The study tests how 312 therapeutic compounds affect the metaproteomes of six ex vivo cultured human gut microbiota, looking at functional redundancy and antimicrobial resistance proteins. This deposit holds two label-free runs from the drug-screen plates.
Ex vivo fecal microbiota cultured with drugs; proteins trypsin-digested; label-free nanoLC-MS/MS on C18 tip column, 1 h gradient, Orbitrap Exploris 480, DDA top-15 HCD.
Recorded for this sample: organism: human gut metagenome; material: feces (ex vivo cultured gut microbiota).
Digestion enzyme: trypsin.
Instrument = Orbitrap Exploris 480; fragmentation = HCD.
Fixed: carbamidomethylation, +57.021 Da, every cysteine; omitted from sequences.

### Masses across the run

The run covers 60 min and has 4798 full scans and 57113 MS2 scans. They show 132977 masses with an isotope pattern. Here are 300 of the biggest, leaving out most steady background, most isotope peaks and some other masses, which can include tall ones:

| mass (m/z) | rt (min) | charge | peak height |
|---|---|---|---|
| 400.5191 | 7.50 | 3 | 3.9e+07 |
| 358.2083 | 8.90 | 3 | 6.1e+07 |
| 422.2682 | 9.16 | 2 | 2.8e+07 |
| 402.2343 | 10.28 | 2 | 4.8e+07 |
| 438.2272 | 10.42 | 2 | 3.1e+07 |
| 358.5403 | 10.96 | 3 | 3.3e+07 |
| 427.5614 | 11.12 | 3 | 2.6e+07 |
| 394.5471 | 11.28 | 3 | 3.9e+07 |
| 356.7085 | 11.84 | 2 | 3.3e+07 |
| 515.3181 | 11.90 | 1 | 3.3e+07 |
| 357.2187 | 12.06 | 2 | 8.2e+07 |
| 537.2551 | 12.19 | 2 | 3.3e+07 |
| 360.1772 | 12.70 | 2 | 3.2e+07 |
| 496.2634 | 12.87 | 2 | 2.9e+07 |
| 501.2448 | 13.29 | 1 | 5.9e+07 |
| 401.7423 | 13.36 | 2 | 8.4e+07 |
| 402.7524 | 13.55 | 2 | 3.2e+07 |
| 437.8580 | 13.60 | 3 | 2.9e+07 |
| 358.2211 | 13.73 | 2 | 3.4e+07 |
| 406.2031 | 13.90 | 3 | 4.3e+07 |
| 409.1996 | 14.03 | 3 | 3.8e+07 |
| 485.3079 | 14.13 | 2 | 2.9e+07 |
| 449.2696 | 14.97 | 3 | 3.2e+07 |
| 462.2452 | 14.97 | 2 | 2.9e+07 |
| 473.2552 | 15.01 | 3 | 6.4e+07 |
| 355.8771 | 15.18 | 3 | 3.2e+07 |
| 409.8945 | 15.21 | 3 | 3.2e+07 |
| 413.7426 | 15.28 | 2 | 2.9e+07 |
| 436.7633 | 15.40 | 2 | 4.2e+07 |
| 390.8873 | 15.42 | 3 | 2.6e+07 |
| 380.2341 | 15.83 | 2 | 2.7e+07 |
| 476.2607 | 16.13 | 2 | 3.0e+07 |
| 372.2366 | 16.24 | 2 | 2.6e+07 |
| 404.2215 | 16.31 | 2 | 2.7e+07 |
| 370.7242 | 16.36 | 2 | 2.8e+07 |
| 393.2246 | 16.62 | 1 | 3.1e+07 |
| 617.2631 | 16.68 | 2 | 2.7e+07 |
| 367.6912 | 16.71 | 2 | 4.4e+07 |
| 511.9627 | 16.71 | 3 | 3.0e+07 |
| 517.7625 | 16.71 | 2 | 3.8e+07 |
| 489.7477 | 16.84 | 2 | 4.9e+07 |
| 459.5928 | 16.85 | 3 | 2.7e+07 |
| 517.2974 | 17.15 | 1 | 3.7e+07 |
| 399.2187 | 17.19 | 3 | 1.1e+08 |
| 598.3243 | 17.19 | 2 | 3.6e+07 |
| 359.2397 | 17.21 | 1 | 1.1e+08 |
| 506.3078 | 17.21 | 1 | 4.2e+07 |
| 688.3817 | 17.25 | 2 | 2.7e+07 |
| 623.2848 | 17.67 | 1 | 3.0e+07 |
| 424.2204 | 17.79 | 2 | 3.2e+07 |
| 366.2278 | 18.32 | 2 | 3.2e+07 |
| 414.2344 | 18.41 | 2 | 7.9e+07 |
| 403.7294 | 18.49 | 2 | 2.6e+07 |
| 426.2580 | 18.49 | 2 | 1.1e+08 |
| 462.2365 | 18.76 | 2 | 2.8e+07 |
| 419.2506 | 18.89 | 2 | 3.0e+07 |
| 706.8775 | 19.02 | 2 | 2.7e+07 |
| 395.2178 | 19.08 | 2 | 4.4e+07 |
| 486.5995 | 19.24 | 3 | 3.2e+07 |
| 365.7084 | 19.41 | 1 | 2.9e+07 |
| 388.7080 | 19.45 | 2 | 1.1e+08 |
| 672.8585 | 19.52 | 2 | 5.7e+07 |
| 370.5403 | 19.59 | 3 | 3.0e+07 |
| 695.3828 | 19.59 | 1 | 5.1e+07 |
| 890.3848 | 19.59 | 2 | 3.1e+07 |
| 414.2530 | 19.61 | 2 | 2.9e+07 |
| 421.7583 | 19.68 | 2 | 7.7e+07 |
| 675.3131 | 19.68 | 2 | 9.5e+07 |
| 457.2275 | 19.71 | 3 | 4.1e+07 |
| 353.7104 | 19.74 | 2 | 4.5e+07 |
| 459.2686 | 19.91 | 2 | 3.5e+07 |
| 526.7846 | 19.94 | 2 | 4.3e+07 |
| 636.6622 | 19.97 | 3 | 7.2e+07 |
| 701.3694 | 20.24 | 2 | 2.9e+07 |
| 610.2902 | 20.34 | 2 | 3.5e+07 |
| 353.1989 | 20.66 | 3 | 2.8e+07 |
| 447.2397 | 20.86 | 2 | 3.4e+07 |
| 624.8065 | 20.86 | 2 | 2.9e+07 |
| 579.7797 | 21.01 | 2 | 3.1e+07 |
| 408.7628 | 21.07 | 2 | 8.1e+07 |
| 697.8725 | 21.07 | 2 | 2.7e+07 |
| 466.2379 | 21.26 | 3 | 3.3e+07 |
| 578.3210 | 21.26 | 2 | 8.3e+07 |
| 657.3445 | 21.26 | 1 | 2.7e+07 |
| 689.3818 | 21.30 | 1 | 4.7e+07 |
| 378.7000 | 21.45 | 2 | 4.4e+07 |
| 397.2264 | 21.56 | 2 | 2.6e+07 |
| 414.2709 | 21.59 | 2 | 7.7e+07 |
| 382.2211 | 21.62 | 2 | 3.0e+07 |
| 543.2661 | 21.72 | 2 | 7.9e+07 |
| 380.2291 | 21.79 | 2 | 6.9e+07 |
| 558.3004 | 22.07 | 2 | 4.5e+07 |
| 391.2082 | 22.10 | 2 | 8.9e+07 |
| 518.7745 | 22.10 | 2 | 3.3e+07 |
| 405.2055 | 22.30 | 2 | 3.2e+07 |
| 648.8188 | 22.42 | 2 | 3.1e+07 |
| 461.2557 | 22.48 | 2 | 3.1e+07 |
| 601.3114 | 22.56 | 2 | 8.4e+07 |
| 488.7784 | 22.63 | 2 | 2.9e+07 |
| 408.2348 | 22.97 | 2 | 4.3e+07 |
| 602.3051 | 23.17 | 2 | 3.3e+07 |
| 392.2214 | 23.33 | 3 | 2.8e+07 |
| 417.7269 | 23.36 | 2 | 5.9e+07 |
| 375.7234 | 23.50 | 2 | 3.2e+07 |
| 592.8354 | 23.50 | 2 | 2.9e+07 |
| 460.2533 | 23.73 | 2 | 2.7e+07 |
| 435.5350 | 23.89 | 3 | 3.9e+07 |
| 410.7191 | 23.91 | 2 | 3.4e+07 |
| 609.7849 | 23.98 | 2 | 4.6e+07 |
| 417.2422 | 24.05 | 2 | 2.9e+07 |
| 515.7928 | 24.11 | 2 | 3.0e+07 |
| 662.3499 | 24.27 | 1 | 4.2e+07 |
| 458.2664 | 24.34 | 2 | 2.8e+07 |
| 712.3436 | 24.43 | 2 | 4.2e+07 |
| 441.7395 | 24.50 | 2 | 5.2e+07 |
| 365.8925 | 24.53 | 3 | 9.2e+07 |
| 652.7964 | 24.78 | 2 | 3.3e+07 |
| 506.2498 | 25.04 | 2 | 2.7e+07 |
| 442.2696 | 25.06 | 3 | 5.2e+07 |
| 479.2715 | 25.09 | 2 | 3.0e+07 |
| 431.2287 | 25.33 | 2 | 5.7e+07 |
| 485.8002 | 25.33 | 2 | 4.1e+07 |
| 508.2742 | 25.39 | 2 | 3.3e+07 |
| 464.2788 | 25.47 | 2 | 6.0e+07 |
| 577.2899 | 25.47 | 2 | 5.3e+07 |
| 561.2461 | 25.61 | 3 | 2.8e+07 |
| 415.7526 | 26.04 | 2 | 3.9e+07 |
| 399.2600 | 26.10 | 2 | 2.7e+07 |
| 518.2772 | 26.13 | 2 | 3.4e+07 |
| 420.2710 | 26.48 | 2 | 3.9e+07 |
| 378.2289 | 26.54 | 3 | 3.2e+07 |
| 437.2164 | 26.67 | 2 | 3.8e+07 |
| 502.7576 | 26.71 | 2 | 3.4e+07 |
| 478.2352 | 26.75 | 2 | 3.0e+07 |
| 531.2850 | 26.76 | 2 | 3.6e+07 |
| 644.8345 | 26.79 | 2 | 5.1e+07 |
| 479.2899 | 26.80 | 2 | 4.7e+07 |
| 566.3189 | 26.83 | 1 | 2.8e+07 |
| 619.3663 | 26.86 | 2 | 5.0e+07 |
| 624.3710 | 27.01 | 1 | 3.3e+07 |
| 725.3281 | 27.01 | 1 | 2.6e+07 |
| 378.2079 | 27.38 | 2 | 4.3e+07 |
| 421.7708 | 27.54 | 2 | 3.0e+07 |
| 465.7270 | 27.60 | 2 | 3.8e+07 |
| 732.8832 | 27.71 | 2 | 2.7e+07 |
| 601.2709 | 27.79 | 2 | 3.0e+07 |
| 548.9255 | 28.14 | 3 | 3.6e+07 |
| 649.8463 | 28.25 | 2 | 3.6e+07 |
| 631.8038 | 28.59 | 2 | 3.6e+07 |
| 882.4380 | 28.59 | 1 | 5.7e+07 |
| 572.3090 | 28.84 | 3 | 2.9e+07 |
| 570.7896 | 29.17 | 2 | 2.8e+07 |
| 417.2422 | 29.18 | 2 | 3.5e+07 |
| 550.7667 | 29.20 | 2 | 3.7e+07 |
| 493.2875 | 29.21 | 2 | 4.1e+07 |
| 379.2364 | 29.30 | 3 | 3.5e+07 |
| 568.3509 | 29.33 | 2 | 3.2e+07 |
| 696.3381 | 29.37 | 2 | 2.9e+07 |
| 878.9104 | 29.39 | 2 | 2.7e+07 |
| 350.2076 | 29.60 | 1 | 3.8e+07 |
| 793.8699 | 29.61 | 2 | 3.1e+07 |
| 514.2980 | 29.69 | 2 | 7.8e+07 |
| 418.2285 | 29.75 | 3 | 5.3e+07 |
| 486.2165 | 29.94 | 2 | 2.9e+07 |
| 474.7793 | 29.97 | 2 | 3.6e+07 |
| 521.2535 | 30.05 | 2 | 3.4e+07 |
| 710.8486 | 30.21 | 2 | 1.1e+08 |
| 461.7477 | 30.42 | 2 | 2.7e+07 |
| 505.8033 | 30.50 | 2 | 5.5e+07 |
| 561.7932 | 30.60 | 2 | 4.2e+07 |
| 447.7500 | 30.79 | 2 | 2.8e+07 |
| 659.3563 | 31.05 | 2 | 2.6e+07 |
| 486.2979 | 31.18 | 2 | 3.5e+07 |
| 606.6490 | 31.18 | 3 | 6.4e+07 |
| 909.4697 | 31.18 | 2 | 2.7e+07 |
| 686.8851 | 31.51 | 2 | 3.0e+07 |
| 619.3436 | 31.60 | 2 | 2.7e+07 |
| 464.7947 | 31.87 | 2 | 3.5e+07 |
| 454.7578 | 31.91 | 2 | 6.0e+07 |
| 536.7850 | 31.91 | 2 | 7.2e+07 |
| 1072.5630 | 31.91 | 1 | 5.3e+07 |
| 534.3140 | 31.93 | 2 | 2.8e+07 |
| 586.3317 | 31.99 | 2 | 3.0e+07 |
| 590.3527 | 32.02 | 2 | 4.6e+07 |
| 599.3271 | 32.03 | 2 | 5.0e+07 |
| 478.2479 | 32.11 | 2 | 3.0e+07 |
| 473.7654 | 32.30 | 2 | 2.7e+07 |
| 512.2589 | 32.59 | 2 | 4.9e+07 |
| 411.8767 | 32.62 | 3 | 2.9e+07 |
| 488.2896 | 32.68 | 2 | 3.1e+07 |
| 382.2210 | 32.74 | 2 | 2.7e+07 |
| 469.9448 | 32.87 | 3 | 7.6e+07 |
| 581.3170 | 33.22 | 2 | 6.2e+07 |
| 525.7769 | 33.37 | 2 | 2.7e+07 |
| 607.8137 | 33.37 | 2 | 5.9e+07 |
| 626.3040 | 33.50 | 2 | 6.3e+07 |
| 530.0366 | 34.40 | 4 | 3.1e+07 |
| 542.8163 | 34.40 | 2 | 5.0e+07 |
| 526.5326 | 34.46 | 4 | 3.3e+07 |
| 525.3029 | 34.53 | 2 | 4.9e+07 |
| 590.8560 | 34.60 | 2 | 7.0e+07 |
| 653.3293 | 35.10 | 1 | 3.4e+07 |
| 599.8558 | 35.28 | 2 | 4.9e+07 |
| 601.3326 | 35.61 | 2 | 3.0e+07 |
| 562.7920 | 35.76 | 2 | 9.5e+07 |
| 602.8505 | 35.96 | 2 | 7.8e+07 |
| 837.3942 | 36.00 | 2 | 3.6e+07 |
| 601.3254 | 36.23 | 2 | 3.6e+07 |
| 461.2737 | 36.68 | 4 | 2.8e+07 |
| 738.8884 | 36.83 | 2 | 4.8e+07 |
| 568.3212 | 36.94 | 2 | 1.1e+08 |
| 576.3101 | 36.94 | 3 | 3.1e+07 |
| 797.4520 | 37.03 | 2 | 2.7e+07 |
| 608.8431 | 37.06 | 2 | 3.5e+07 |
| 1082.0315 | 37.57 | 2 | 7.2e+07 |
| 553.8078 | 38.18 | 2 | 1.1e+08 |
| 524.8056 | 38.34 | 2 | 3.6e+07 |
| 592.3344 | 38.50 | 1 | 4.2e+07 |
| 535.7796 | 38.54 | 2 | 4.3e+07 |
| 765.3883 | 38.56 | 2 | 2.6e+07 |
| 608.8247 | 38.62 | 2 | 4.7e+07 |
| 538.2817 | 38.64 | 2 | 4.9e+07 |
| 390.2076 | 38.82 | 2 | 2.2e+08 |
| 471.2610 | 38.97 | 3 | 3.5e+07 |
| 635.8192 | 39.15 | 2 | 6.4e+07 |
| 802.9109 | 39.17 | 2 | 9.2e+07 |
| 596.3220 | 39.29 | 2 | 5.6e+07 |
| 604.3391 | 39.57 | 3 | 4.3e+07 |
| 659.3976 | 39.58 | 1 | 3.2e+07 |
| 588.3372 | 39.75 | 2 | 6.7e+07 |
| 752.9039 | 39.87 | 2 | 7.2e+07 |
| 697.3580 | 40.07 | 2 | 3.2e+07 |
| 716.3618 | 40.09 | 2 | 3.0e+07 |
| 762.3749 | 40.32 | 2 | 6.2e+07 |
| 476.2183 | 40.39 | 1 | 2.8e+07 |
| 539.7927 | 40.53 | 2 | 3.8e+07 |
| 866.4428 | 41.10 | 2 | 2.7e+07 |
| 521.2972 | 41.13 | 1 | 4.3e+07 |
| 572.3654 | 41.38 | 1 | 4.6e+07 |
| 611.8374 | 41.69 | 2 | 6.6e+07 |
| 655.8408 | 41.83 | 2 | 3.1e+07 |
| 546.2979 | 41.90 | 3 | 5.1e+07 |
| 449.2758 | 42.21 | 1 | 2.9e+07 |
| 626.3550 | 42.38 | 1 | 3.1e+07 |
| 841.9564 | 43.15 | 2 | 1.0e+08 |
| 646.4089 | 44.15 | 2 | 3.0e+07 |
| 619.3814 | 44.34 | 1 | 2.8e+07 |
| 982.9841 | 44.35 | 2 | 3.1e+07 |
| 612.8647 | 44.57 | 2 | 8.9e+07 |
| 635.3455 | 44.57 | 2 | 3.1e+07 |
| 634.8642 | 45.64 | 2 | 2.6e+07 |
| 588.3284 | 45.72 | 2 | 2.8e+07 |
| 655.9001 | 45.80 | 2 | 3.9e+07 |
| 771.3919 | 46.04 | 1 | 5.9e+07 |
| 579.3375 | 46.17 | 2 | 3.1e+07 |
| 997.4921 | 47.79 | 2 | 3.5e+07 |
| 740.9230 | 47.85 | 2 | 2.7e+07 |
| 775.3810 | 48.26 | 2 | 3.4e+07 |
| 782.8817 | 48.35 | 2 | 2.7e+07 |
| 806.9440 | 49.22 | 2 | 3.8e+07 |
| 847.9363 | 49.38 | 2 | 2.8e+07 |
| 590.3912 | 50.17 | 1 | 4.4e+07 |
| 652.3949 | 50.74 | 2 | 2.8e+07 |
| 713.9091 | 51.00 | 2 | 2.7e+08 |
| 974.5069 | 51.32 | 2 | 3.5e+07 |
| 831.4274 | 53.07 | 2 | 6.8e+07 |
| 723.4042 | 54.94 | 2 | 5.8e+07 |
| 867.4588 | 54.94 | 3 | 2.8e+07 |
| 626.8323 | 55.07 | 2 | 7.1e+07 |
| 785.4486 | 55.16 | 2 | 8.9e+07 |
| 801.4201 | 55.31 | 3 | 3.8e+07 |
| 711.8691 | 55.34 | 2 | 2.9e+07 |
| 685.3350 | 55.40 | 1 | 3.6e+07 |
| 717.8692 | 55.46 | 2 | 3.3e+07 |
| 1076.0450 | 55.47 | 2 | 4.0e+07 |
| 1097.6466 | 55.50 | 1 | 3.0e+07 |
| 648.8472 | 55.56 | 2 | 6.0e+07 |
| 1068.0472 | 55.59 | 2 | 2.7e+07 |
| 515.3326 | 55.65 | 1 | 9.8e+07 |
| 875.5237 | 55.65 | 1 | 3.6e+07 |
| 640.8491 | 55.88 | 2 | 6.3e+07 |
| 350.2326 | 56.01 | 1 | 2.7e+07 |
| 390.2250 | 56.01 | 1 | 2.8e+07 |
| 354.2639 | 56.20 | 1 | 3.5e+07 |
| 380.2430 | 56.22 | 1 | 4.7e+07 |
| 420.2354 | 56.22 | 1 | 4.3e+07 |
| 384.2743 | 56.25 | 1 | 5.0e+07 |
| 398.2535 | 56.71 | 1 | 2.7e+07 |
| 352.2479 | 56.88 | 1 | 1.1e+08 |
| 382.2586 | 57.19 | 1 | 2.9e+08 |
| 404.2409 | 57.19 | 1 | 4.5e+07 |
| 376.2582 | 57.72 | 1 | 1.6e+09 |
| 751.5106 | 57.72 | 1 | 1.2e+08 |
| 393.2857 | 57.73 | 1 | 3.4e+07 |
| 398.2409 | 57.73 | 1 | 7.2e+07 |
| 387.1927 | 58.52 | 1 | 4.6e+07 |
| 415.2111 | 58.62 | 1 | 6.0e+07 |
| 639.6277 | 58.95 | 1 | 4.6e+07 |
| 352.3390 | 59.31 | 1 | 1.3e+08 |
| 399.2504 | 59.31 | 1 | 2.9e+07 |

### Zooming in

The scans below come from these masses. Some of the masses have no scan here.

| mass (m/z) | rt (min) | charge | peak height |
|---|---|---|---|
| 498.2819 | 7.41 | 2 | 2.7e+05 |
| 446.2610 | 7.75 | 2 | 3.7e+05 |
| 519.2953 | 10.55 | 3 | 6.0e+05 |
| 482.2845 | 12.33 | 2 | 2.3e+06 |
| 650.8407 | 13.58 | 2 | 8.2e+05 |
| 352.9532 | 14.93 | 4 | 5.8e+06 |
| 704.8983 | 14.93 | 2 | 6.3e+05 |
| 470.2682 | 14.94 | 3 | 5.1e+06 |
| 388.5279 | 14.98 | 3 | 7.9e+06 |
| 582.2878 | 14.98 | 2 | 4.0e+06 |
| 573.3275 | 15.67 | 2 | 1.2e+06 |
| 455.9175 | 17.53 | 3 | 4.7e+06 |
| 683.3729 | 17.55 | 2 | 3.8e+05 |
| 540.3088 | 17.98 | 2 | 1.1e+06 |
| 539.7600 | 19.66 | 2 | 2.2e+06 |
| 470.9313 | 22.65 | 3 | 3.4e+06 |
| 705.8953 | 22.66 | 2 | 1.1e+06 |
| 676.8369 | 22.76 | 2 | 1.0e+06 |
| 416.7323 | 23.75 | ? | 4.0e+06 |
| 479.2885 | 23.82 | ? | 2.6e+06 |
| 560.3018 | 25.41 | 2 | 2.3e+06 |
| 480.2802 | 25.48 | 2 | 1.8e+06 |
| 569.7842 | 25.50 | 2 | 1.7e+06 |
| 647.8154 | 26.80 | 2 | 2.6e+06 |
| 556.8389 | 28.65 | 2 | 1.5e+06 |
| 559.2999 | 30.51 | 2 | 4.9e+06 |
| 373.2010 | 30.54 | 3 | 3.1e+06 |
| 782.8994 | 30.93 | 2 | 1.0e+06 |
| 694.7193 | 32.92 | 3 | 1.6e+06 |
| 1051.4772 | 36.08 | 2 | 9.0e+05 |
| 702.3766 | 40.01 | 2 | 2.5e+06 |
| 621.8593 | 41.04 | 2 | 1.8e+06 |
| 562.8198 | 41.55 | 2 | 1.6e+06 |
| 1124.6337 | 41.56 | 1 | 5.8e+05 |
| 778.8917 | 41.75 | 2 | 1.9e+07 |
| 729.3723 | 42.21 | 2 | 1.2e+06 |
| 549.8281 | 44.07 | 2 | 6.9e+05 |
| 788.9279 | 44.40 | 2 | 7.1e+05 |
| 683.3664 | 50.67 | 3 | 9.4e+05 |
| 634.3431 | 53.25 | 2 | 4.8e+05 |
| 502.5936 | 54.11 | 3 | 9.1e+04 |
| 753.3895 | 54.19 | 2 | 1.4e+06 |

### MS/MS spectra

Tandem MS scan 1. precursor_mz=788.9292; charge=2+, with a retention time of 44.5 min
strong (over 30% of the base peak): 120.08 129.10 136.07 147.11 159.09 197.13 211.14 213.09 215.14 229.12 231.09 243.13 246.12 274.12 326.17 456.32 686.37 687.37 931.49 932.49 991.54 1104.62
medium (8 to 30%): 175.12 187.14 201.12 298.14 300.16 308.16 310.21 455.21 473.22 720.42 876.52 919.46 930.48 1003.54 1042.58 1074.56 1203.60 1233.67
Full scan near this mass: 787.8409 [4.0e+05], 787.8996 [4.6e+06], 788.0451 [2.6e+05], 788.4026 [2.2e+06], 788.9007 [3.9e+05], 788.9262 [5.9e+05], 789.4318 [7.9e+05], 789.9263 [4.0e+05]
Candidates:
* ETIEIDGVTYPLVK (firm)
Marked peaks: y1-H2O = 129.10 | immonium Y = 136.07 | y1 = 147.11 | b2-H2O = 213.09 | b2 = 231.09 | int. PLV = 310.21 | b3-H2O = 326.17 | b4-H2O = 455.21 | y4 = 456.32 | b4 = 473.22 | y6 = 720.42 | y8 = 876.52 | y9 = 991.54 | y10 = 1104.62 | y11 = 1233.67

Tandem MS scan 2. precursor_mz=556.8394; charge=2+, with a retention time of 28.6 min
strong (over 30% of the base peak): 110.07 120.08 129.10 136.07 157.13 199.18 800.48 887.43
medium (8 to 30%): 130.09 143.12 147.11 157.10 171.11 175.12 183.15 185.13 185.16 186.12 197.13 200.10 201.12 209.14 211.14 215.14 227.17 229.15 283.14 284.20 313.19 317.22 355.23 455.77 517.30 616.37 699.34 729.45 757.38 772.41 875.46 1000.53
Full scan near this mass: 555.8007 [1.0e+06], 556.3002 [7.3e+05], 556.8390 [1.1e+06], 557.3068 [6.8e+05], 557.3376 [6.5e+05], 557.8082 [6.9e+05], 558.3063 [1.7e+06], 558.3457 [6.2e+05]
Candidates:
* LAQAIVAEGLK (firm)
Marked peaks: y1-H2O = 129.10 | y1-NH3 = 130.09 | y1 = 147.11 | a2 = 157.13 | b2 = 185.13 | int. AIV = 284.20 | b3 = 313.19 | y3 = 317.22 | int. AIVA = 355.23 | y9-H2O++ = 455.77 | y5 = 517.30 | y6 = 616.37 | y7 = 729.45 | y8 = 800.48

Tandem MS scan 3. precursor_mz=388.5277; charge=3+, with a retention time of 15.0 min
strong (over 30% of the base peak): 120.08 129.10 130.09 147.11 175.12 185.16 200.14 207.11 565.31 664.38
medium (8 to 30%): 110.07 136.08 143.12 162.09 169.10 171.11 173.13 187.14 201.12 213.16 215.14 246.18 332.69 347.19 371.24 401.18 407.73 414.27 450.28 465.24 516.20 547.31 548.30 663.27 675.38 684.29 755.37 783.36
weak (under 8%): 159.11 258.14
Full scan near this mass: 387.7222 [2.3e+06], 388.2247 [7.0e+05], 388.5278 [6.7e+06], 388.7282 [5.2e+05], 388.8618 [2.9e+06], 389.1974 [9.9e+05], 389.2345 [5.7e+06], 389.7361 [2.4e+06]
Candidates:
* SFDERDPAVK (firm)
Marked peaks: immonium F = 120.08 | y1-H2O = 129.10 | y1-NH3 = 130.09 | y1 = 147.11 | y3++ = 159.11 | a2 = 207.11 | y2 = 246.18 | int. DER = 401.18 | y7++ = 407.73 | y4 = 414.27 | y8++ = 465.24 | int. DERD = 516.20

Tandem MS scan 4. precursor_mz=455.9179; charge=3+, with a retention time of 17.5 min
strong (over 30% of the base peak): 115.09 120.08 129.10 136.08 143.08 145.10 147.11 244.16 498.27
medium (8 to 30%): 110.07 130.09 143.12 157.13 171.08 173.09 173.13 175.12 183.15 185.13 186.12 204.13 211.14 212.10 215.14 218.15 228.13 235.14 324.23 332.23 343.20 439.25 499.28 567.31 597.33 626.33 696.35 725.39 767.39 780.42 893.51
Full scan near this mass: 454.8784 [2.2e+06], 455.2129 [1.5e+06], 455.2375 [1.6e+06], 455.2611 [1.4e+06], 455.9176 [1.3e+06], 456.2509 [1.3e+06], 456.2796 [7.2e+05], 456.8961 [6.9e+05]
Candidates:
* TADGKLDAYVGKK (good)
Marked peaks: y1-H2O = 129.10 | y1-NH3 = 130.09 | immonium Y = 136.08 | a2 = 145.10 | y1 = 147.11 | b2 = 173.09 | y3 = 332.23 | y11++ = 597.33 | y7 = 780.42 | y8 = 893.51

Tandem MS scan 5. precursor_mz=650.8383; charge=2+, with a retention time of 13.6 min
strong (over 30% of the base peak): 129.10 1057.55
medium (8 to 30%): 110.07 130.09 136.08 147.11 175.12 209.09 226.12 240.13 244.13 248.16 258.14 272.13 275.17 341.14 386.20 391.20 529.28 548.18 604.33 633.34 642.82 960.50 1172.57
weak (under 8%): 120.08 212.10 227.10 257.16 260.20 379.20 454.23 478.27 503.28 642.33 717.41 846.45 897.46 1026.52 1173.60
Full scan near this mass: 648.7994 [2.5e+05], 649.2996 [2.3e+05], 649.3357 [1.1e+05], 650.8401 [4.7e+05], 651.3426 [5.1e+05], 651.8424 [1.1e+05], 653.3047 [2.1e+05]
Candidates:
* KDPNELTVEQK (firm)
Marked peaks: y1-H2O = 129.10 | y1-NH3 = 130.09 | y1 = 147.11 | int. PN = 212.10 | b2-H2O = 226.12 | b2-NH3 = 227.10 | b2 = 244.13 | y2-H2O = 257.16 | y2-NH3 = 258.14 | y2 = 275.17 | int. PNE = 341.14 | y3-H2O = 386.20 | y4 = 503.28 | y9++ = 529.28 | y5 = 604.33 | prec-NH3++ = 642.33 | y6 = 717.41 | y7 = 846.45 | b8 = 897.46 | y8 = 960.50 | b9 = 1026.52 | y9 = 1057.55 | y10 = 1172.57

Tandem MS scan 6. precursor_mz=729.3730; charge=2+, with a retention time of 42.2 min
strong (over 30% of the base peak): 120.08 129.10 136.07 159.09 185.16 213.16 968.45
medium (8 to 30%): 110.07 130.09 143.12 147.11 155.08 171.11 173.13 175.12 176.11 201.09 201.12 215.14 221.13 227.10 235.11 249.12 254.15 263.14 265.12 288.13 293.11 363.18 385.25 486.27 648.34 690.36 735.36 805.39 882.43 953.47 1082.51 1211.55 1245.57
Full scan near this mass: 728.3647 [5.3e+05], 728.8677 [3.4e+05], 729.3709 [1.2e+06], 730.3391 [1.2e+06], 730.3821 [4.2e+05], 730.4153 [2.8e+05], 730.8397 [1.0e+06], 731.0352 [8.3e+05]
Candidates:
* IVYEAFSMIQEK (firm)
Marked peaks: immonium F = 120.08 | y1-H2O = 129.10 | y1-NH3 = 130.09 | immonium Y = 136.07 | y1 = 147.11 | a2 = 185.16 | int. EA = 201.09 | b2 = 213.16 | int. FS = 235.11 | int. VY = 263.14 | int. YE-CO = 265.12 | int. YE = 293.11 | y5 = 648.34 | y6 = 735.36 | y7 = 882.43 | y8 = 953.47 | y9 = 1082.51 | y10 = 1245.57
Likely interfering peptide: FTGWYDVDLSEK (2+), giving b2 = 249.12 | y3 = 363.18 | y6 = 690.36 | y7 = 805.39 | y8 = 968.45 | y10 = 1211.55

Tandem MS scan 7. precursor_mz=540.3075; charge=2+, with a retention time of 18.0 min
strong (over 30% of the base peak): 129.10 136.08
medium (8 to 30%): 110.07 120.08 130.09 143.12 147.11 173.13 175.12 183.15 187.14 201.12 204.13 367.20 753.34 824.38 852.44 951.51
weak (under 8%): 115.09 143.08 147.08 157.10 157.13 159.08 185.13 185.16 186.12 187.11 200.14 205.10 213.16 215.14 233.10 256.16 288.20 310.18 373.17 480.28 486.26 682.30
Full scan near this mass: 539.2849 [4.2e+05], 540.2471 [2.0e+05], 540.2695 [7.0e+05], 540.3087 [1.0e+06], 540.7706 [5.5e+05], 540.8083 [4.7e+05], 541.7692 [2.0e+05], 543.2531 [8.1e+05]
Candidates:
* KVGDTVLYGK (firm)
Marked peaks: y1-H2O = 129.10 | y1-NH3 = 130.09 | immonium Y = 136.08 | y1 = 147.11 | y2-H2O = 186.12 | y2-NH3 = 187.11 | y2 = 204.13 | y3 = 367.20 | int. VGDT = 373.17 | y4 = 480.28 | y8 = 852.44 | y9 = 951.51

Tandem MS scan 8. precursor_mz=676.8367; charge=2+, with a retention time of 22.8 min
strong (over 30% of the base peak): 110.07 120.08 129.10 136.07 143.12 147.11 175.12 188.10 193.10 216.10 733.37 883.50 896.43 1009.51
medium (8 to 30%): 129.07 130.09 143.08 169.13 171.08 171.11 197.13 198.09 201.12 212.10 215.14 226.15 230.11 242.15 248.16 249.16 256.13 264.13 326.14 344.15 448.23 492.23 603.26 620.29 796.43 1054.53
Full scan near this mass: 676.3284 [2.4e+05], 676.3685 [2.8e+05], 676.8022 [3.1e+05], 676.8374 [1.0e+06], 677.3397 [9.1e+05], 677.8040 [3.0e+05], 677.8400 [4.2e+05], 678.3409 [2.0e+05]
Candidates:
* NTQLYIQDETK (firm)
Marked peaks: y1-H2O = 129.10 | y1-NH3 = 130.09 | immonium Y = 136.07 | y1 = 147.11 | a2 = 188.10 | b2-H2O = 198.09 | int. TQ-H2O = 212.10 | b2 = 216.10 | int. TQ = 230.11 | int. QL = 242.15 | y2 = 248.16 | b3-H2O = 326.14 | b3 = 344.15 | y4 = 492.23 | y5-NH3 = 603.26 | y5 = 620.29 | y6 = 733.37 | y7 = 896.43 | y8 = 1009.51

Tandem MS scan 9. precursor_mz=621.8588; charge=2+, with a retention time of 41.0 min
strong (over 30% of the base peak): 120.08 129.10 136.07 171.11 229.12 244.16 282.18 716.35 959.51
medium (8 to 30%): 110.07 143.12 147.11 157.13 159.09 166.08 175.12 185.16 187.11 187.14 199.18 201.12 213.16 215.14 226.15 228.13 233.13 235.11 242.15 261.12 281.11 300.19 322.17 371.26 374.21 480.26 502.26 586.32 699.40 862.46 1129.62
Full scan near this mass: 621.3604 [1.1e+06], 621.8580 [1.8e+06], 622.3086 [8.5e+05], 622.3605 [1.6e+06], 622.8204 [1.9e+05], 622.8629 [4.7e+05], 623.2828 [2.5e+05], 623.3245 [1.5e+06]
Candidates:
* IGLPYIQVDPK (firm)
Marked peaks: y1-H2O = 129.10 | immonium Y = 136.07 | a2 = 143.12 | y1 = 147.11 | b2 = 171.11 | y2-H2O = 226.15 | y2 = 244.16 | int. LPY = 374.21 | y8++ = 480.26 | int. PYIQ = 502.26 | y5 = 586.32 | y6 = 699.40 | int. PYIQVD = 716.35 | y7 = 862.46 | y8 = 959.51 | y10 = 1129.62

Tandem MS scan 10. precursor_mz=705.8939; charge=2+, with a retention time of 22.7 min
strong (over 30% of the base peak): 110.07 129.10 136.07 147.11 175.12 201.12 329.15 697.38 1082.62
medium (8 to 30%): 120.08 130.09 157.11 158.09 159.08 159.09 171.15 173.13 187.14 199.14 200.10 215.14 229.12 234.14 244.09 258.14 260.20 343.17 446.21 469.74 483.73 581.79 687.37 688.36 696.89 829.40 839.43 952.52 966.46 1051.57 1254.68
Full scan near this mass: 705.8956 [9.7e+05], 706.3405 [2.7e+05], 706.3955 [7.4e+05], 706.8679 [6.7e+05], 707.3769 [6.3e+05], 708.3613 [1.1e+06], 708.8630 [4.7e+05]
Candidates:
* RGDINSPVLVGGAR (good)
Marked peaks: y1-NH3 = 158.09 | y1 = 175.12 | b3 = 329.15 | y4-NH3 = 343.17 | prec-H2O++ = 696.89 | prec-NH3++ = 697.38 | b8 = 839.43 | b9 = 952.52 | b10 = 1051.57 | y11 = 1082.62 | y13 = 1254.68

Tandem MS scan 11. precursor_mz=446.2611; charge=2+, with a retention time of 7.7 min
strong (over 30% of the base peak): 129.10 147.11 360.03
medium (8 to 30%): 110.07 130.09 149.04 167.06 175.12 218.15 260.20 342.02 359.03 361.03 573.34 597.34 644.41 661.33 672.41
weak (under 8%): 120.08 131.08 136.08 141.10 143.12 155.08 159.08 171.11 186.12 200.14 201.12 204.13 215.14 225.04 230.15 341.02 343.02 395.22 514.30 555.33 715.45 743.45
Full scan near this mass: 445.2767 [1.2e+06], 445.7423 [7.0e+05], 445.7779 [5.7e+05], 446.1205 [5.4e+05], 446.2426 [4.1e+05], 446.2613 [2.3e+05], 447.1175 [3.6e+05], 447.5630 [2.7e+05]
Candidates: no peptide assigned

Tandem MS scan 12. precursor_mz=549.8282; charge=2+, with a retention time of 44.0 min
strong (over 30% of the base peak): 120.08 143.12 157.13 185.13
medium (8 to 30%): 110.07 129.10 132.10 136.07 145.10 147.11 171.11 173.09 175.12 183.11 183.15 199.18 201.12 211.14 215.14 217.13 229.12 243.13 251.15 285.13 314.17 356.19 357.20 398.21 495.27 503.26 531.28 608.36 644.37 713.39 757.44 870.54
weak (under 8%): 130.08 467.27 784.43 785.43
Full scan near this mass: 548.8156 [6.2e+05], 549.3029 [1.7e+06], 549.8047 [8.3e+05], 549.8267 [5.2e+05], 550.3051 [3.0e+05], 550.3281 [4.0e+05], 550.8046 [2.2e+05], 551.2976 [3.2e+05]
Candidates:
* EVLLLENLR (firm)
Marked peaks: y1 = 175.12 | a2 = 201.12 | b2 = 229.12 | y4 = 531.28 | y5 = 644.37 | y6 = 757.44 | y7 = 870.54

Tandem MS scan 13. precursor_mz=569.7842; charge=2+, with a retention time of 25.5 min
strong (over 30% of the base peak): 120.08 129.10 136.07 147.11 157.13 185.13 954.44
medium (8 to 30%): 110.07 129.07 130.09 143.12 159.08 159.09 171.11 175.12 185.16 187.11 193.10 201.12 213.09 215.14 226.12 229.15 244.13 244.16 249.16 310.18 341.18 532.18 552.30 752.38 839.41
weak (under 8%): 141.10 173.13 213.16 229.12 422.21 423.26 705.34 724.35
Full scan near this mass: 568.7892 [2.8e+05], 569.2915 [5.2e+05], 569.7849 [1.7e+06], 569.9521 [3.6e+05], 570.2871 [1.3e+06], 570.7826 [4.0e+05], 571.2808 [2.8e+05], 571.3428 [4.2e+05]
Candidates:
* ALDSAEELYK (firm)
Marked peaks: y1-H2O = 129.10 | y1-NH3 = 130.09 | immonium Y = 136.07 | y1 = 147.11 | a2 = 157.13 | int. SA = 159.08 | b2 = 185.13 | int. LD-CO = 201.12 | int. LD = 229.12 | y2 = 310.18 | y3 = 423.26 | y4 = 552.30 | y6 = 752.38 | y7 = 839.41 | y8 = 954.44

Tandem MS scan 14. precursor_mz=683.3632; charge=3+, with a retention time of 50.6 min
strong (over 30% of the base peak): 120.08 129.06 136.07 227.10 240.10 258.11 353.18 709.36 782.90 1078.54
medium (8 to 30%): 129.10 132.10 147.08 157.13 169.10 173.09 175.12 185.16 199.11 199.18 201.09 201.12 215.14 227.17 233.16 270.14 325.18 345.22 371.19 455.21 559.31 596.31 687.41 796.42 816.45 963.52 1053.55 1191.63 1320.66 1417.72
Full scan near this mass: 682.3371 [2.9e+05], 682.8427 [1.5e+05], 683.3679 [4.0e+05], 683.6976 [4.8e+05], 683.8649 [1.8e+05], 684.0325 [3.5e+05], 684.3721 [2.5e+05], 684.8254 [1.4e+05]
Candidates:
* EQIIFPEIDFEKVDAVR (firm)
Marked peaks: immonium F = 120.08 | y1 = 175.12 | int. PE-CO = 199.11 | int. II-CO = 199.18 | int. PE = 227.10 | int. II = 227.17 | b2-H2O = 240.10 | b2 = 258.11 | y3 = 345.22 | b3-H2O = 353.18 | b3 = 371.19 | int. PEID = 455.21 | y5 = 559.31 | y10++ = 596.31 | y6 = 687.41 | y12++ = 709.36 | y13++ = 782.90 | y7 = 816.45 | y8 = 963.52 | y9 = 1078.54 | y10 = 1191.63 | y11 = 1320.66 | y12 = 1417.72

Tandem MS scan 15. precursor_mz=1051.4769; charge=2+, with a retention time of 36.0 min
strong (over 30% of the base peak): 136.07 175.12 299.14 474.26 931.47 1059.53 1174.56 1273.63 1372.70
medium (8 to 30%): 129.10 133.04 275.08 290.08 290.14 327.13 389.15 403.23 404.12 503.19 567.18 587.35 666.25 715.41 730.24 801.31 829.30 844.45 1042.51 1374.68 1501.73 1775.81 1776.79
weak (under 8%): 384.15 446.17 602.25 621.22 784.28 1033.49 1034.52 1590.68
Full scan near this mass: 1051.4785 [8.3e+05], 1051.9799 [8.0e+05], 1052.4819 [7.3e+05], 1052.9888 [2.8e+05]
Candidates:
* YYGGCEVVDQSEQIAIDR (firm)
Marked peaks: immonium C(cam) = 133.04 | immonium Y = 136.07 | y1 = 175.12 | int. GGC = 275.08 | int. CE = 290.08 | y2 = 290.14 | a2 = 299.14 | b2 = 327.13 | b3 = 384.15 | int. CEV = 389.15 | y3 = 403.23 | int. GGCE = 404.12 | int. GCEV = 446.17 | y4 = 474.26 | y5 = 587.35 | y6 = 715.41 | b6 = 730.24 | b7 = 829.30 | y7 = 844.45 | y8 = 931.47 | y9-NH3 = 1042.51 | y9 = 1059.53 | y10 = 1174.56 | y11 = 1273.63 | y12 = 1372.70 | y13 = 1501.73 | y16 = 1775.81

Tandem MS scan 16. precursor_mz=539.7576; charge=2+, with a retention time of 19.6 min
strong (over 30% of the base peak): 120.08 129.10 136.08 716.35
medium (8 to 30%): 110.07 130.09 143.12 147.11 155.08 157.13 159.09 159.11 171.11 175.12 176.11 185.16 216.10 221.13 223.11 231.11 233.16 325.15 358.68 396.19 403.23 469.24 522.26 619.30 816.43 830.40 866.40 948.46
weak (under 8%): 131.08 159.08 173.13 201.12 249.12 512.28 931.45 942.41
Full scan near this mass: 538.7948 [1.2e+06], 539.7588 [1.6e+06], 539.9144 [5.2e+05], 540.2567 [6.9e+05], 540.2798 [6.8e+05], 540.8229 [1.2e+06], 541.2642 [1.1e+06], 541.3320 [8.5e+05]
Candidates:
* FTNPTDVER (good)
Marked peaks: immonium F = 120.08 | y1 = 175.12 | a2 = 221.13 | b2-H2O = 231.11 | b2 = 249.12 | y6++ = 358.68 | y3 = 403.23 | y5 = 619.30 | y6 = 716.35 | y7 = 830.40 | y8 = 931.45

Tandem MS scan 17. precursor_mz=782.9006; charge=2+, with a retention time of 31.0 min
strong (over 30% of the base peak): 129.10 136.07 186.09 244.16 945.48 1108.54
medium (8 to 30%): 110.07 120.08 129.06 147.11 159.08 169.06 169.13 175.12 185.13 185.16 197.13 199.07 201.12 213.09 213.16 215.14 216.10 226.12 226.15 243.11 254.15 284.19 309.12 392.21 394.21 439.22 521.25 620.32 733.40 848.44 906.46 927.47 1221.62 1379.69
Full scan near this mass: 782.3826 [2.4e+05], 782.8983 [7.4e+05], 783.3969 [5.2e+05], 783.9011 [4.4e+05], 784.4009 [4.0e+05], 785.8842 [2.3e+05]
Candidates:
* GQGTIYPDIVESGTK (firm)
Marked peaks: y1-H2O = 129.10 | immonium Y = 136.07 | y1 = 147.11 | int. GT = 159.08 | b2-NH3 = 169.06 | int. IV-CO = 185.16 | b2 = 186.09 | int. TI-H2O = 197.13 | int. PD = 213.09 | int. IV = 213.16 | int. TI = 215.14 | b3 = 243.11 | y4 = 392.21 | b5-H2O = 439.22 | y5 = 521.25 | y6 = 620.32 | y7 = 733.40 | y8 = 848.44 | y9-H2O = 927.47 | y9 = 945.48 | y10 = 1108.54 | y11 = 1221.62 | y13 = 1379.69

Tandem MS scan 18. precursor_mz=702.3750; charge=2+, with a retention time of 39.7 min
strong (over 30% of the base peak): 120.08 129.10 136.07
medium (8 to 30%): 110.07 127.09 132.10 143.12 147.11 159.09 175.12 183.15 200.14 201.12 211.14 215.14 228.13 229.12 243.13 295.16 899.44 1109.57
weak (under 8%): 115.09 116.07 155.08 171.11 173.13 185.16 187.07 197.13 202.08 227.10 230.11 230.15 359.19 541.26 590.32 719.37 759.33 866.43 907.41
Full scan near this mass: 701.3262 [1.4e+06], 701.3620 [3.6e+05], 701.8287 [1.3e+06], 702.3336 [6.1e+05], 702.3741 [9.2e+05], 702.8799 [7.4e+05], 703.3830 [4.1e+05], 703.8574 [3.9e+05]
Candidates:
* TKEPGSLGEPLYL (fair)
Marked peaks: y1 = 132.10 | immonium Y = 136.07 | b2 = 230.15 | y2 = 295.16 | b3 = 359.19 | int. PGSLGE = 541.26 | b9 = 899.44 | b11 = 1109.57

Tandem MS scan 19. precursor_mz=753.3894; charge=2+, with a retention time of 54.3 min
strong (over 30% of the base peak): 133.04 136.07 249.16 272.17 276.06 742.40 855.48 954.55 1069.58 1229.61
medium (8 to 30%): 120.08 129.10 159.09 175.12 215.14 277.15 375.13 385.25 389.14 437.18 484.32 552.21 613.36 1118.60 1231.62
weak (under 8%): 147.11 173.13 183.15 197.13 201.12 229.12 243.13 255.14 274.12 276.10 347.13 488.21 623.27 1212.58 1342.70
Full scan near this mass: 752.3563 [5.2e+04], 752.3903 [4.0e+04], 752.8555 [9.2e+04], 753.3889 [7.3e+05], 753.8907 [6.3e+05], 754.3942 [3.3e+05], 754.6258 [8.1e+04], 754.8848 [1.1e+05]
Candidates:
* YLCDVLEEVIPR (firm)
Marked peaks: immonium C(cam) = 133.04 | immonium Y = 136.07 | y1 = 175.12 | int. EV-CO = 201.12 | int. LE-CO = 215.14 | int. EV = 229.12 | int. LE = 243.13 | a2 = 249.16 | y2-NH3 = 255.14 | y2 = 272.17 | int. LC = 274.12 | int. CD = 276.06 | b2 = 277.15 | int. CDV = 375.13 | y3 = 385.25 | b3 = 437.18 | y4 = 484.32 | int. LCDV = 488.21 | b4 = 552.21 | y5 = 613.36 | y6 = 742.40 | y7 = 855.48 | y8 = 954.55 | y9 = 1069.58 | y10-NH3 = 1212.58 | y10 = 1229.61 | y11 = 1342.70

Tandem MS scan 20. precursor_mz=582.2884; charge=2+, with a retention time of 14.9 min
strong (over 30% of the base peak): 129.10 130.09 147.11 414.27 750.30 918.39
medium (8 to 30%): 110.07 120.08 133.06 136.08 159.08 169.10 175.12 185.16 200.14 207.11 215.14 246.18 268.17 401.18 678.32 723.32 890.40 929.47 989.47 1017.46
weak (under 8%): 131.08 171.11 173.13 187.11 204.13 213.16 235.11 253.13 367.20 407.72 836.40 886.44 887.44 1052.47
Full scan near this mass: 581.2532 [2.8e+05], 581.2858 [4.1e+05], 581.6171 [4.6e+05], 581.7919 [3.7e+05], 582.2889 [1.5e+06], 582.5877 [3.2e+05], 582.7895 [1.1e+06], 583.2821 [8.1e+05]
Same neutral mass as scan 3, at another charge and at about the same time. Recurring here: that scan's y1, y2, y4 and y7++.
Candidates:
* SFDERDPAVK (good)
Marked peaks: immonium F = 120.08 | y1-H2O = 129.10 | y1-NH3 = 130.09 | y1 = 147.11 | int. PA = 169.10 | int. AV = 171.11 | a2 = 207.11 | b2 = 235.11 | y2 = 246.18 | int. PAV = 268.17 | int. DER = 401.18 | y7++ = 407.72 | y4 = 414.27 | b6 = 750.30 | a8 = 890.40 | b8 = 918.39 | y8 = 929.47 | a9 = 989.47 | b9 = 1017.46

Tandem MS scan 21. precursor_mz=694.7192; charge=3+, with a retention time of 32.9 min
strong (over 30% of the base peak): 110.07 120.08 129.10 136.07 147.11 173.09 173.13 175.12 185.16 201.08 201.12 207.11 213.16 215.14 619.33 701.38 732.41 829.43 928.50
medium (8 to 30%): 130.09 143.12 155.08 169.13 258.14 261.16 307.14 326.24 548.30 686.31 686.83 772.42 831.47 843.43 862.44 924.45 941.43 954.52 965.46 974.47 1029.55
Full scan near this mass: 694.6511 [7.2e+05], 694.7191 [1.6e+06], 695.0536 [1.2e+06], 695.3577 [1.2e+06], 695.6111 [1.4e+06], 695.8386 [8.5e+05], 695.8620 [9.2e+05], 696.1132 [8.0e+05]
Candidates:
* VLLVDKDGNVTVGAPTVEGAK (good)
Marked peaks: y1-H2O = 129.10 | y1-NH3 = 130.09 | y1 = 147.11 | a2 = 185.16 | y2-NH3 = 201.12 | b2 = 213.16 | y3-NH3 = 258.14 | b3 = 326.24 | y7 = 701.38 | y8 = 772.42 | y9 = 829.43 | y10 = 928.50 | b9 = 954.52 | y11 = 1029.55

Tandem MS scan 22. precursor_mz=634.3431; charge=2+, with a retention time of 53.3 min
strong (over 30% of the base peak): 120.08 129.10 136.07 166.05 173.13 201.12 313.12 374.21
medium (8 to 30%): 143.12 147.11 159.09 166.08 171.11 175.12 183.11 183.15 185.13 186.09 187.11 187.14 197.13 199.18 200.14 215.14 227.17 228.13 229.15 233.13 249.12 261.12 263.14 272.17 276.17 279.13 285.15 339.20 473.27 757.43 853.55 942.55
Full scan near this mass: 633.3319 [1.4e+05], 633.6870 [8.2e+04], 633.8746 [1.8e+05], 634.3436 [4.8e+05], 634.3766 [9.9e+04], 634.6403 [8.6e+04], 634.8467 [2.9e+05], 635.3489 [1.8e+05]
Candidates:
* QVGVPYIVVFM[Oxidation] (good)
* VQGVPYIVVFM[Oxidation] (speculative)
Two adjacent residues could be the other way round.
Marked peaks, taking the likeliest candidate: immonium F = 120.08 | immonium Y = 136.07 | y1 = 166.05 | a2 = 200.14 | b2 = 228.13 | y2-CH4SO = 249.12 | b3 = 285.15 | y2 = 313.12 | int. PYI = 374.21 | int. VPYI = 473.27

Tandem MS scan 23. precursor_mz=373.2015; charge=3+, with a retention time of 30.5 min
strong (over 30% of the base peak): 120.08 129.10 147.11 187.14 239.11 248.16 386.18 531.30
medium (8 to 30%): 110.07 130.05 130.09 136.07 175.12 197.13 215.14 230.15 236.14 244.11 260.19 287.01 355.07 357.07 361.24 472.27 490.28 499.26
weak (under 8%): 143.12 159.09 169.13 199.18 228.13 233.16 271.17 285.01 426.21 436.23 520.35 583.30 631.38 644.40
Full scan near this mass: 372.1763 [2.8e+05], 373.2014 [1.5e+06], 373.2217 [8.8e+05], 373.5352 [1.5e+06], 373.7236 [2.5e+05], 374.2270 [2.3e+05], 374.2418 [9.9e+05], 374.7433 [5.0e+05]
Candidates:
* THFLEELTK (firm)
Marked peaks: immonium H = 110.07 | immonium F = 120.08 | y1-H2O = 129.10 | y1-NH3 = 130.09 | y1 = 147.11 | int. LT-CO = 187.14 | int. LT-H2O = 197.13 | int. LT = 215.14 | y2-H2O = 230.15 | b2 = 239.11 | y2 = 248.16 | y3 = 361.24 | b3 = 386.18 | y4-H2O = 472.27 | y4 = 490.28 | b4 = 499.26

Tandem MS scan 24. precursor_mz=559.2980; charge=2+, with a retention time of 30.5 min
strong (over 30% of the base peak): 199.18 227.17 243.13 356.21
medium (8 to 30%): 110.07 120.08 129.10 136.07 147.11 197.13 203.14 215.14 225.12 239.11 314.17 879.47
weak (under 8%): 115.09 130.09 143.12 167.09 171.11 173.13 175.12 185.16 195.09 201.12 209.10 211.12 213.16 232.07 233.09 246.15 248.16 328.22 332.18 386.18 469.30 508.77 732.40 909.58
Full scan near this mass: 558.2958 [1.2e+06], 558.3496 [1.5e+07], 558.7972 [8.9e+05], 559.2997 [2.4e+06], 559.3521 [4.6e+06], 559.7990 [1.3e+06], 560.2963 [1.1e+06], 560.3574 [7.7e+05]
Same neutral mass as scan 23, in a different charge state and at about the same time. The peaks in common include scan 23's b2, b3, y1 and y2.
Candidates:
* THFLEELTK (fair)
Marked peaks: immonium H = 110.07 | immonium F = 120.08 | y1-H2O = 129.10 | y1-NH3 = 130.09 | y1 = 147.11 | a2 = 211.12 | b2 = 239.11 | y2 = 248.16 | b3 = 386.18 | y8++ = 508.77 | y6 = 732.40 | y7 = 879.47

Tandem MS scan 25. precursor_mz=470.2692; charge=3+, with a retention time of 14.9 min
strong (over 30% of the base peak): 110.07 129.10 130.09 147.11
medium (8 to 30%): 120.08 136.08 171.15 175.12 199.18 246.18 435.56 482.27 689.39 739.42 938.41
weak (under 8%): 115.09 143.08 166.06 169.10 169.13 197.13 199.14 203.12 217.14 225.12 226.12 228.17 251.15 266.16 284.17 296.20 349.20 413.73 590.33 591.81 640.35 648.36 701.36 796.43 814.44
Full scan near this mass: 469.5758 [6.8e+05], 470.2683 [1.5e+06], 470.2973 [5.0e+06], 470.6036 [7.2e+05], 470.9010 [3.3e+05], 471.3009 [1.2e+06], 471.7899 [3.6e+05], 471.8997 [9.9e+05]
Candidates:
* IIDRNTTIPTHK (good)
Marked peaks: immonium H = 110.07 | y1-H2O = 129.10 | y1-NH3 = 130.09 | y1 = 147.11 | a2 = 199.18 | y2-H2O = 266.16 | y2 = 284.17 | y4 = 482.27 | y10++ = 591.81 | y11++ = 648.36 | b7-H2O = 796.43 | b7 = 814.44

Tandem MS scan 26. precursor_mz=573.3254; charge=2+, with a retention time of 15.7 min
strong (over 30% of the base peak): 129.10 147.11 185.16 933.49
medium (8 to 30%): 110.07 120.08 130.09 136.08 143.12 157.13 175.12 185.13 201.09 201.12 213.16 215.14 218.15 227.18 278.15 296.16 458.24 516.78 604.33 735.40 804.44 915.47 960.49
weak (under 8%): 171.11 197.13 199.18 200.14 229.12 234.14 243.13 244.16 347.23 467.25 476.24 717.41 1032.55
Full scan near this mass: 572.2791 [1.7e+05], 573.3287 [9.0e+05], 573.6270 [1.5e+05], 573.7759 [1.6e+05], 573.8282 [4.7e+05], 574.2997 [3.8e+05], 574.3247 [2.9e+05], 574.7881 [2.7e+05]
Candidates:
* LVESLKEEAK (firm)
Marked peaks: y1-H2O = 129.10 | y1-NH3 = 130.09 | y1 = 147.11 | a2 = 185.16 | y2-H2O = 200.14 | int. EA = 201.09 | y2-NH3 = 201.12 | b2 = 213.16 | y2 = 218.15 | int. VE = 229.12 | y8-H2O++ = 458.24 | y8++ = 467.25 | y4 = 476.24 | y9++ = 516.78 | y5 = 604.33 | y6 = 717.41 | y7 = 804.44 | y8-H2O = 915.47 | y8 = 933.49 | y9 = 1032.55

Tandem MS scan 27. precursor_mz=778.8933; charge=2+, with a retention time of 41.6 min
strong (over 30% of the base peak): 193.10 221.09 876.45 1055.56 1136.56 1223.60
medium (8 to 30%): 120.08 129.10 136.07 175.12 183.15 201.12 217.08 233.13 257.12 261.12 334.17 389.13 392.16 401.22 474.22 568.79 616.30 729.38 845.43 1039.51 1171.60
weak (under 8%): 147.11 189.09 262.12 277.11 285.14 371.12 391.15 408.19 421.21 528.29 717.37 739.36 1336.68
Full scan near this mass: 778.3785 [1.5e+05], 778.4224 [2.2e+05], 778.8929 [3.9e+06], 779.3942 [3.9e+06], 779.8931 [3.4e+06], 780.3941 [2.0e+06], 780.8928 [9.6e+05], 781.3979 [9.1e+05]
Candidates:
* SEDGLPIGAGLDDLGK (good)
Marked peaks: y1-H2O = 129.10 | y1 = 147.11 | a2 = 189.09 | b2 = 217.08 | b4-H2O = 371.12 | b4 = 389.13 | y11++ = 528.29 | y7 = 717.37 | y9 = 845.43 | y11 = 1055.56

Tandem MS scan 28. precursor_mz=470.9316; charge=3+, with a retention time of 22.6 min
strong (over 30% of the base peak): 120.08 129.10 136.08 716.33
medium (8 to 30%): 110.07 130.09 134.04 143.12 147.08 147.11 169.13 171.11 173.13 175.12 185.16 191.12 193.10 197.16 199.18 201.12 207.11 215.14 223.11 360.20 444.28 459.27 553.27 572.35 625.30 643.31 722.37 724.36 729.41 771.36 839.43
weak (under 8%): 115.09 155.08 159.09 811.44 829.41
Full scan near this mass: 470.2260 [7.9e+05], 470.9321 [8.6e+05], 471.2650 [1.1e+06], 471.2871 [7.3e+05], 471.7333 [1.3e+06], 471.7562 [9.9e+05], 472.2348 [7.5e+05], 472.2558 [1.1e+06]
Candidates:
* RGDINSPVLVGGAR (good)
Marked peaks: y1 = 175.12 | y4 = 360.20 | y5 = 459.27 | y6 = 572.35 | b6-H2O = 625.30 | b6 = 643.31 | a8 = 811.44 | b8 = 839.43

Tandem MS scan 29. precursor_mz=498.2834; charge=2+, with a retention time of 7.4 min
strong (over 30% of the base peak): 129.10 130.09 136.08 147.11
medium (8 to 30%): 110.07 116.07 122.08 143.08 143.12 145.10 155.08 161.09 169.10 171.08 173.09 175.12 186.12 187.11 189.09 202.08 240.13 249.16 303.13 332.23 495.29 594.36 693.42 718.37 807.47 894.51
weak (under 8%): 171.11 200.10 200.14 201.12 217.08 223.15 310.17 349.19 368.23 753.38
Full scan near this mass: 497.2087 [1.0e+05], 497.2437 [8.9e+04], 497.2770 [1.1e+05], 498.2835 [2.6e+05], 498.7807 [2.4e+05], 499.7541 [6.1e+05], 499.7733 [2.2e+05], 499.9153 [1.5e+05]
Candidates:
* TSNVVYGKK (good)
Marked peaks: y1-H2O = 129.10 | y1-NH3 = 130.09 | immonium Y = 136.08 | y1 = 147.11 | a2 = 161.09 | b2-H2O = 171.08 | int. GK = 186.12 | b2 = 189.09 | int. SN = 202.08 | b3 = 303.13 | y3 = 332.23 | int. YGK = 349.19 | y4 = 495.29 | y5 = 594.36 | y6 = 693.42 | y7 = 807.47 | y8 = 894.51

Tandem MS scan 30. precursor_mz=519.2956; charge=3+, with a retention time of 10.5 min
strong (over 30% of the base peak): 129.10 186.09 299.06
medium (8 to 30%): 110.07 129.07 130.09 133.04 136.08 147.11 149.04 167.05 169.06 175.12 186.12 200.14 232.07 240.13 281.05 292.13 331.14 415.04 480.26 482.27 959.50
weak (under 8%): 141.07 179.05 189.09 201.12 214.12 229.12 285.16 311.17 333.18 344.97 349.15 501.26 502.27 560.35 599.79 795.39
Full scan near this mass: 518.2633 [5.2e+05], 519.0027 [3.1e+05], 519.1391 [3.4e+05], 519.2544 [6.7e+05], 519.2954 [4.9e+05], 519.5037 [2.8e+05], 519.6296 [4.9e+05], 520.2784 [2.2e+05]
Candidates:
* GQVLAKPGSVHPHKT (fair)
Marked peaks: immonium H = 110.07 | b2-NH3 = 169.06 | b2 = 186.09 | b3 = 285.16 | y9++ = 480.26 | y4 = 482.27 | y9 = 959.50

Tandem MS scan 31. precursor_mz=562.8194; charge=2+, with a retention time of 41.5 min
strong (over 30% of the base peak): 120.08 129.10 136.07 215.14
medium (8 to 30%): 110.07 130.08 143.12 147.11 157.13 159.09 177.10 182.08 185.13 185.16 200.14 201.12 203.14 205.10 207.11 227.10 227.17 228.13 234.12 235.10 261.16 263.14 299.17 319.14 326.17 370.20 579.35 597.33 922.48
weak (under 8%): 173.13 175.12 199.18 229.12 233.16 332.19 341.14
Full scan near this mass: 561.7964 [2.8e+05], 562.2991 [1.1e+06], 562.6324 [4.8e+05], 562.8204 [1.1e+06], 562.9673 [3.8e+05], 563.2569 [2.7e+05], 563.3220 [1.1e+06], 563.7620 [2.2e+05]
Candidates:
* ALNALNPEVLA (good)
Marked peaks: a2 = 157.13 | b2 = 185.13 | y2 = 203.14 | b3 = 299.17 | b4 = 370.20 | b6 = 597.33

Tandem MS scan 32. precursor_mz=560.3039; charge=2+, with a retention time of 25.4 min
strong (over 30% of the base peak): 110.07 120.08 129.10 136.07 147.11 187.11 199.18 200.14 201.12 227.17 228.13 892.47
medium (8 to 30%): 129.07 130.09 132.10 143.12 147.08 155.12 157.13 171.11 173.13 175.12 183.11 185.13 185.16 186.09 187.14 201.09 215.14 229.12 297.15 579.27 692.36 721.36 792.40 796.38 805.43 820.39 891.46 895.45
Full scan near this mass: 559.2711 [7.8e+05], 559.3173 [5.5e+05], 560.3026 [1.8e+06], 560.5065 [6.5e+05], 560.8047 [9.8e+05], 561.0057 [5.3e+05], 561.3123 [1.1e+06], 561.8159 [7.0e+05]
Candidates:
* NISILGSSGSGK (good)
Marked peaks: y1-H2O = 129.10 | y1-NH3 = 130.09 | y1 = 147.11 | y2-NH3 = 187.11 | a2 = 200.14 | b2 = 228.13 | b3-H2O = 297.15 | y7 = 579.27 | y8 = 692.36 | y9 = 805.43 | y10 = 892.47

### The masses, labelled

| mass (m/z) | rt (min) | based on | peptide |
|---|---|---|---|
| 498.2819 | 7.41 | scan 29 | TSNVVYGKK |
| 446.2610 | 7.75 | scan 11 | unknown |
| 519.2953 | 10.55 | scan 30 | GQVLAKPGSVHPHKT (uncertain) |
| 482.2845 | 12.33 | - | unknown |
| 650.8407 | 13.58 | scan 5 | KDPNELTVEQK |
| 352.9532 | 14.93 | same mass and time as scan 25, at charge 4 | IIDRNTTIPTHK |
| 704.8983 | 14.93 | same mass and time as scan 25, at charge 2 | IIDRNTTIPTHK |
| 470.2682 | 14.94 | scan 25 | IIDRNTTIPTHK |
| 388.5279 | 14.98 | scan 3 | SFDERDPAVK |
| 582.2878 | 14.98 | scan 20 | SFDERDPAVK |
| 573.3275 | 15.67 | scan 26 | LVESLKEEAK |
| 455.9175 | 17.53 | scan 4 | TADGKLDAYVGKK |
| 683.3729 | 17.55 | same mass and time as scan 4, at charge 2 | TADGKLDAYVGKK |
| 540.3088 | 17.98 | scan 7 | KVGDTVLYGK |
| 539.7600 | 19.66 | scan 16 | FTNPTDVER |
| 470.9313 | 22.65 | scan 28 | RGDINSPVLVGGAR |
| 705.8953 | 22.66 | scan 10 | RGDINSPVLVGGAR |
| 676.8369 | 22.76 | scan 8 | NTQLYIQDETK |
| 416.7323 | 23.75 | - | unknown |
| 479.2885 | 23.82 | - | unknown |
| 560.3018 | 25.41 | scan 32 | NISILGSSGSGK |
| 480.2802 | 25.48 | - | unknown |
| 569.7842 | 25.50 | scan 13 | ALDSAEELYK |
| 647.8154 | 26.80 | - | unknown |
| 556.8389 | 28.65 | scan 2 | LAQAIVAEGLK |
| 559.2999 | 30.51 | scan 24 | THFLEELTK (uncertain) |
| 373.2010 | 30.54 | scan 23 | THFLEELTK |
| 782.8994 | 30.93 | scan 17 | GQGTIYPDIVESGTK |
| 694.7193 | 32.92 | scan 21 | VLLVDKDGNVTVGAPTVEGAK |
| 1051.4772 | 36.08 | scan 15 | YYGGCEVVDQSEQIAIDR |
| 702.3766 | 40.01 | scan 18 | TKEPGSLGEPLYL (uncertain) |
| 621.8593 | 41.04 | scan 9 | IGLPYIQVDPK |
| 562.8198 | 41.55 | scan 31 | ALNALNPEVLA |
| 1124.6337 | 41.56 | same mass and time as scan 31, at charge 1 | ALNALNPEVLA |
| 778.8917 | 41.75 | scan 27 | SEDGLPIGAGLDDLGK |
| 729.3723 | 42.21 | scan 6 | IVYEAFSMIQEK |
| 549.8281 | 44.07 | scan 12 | EVLLLENLR |
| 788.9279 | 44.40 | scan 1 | ETIEIDGVTYPLVK |
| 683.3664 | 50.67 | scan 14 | EQIIFPEIDFEKVDAVR |
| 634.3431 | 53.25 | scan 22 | QVGVPYIVVFM[Oxidation] |
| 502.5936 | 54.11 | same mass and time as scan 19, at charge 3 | YLCDVLEEVIPR |
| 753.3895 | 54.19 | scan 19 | YLCDVLEEVIPR |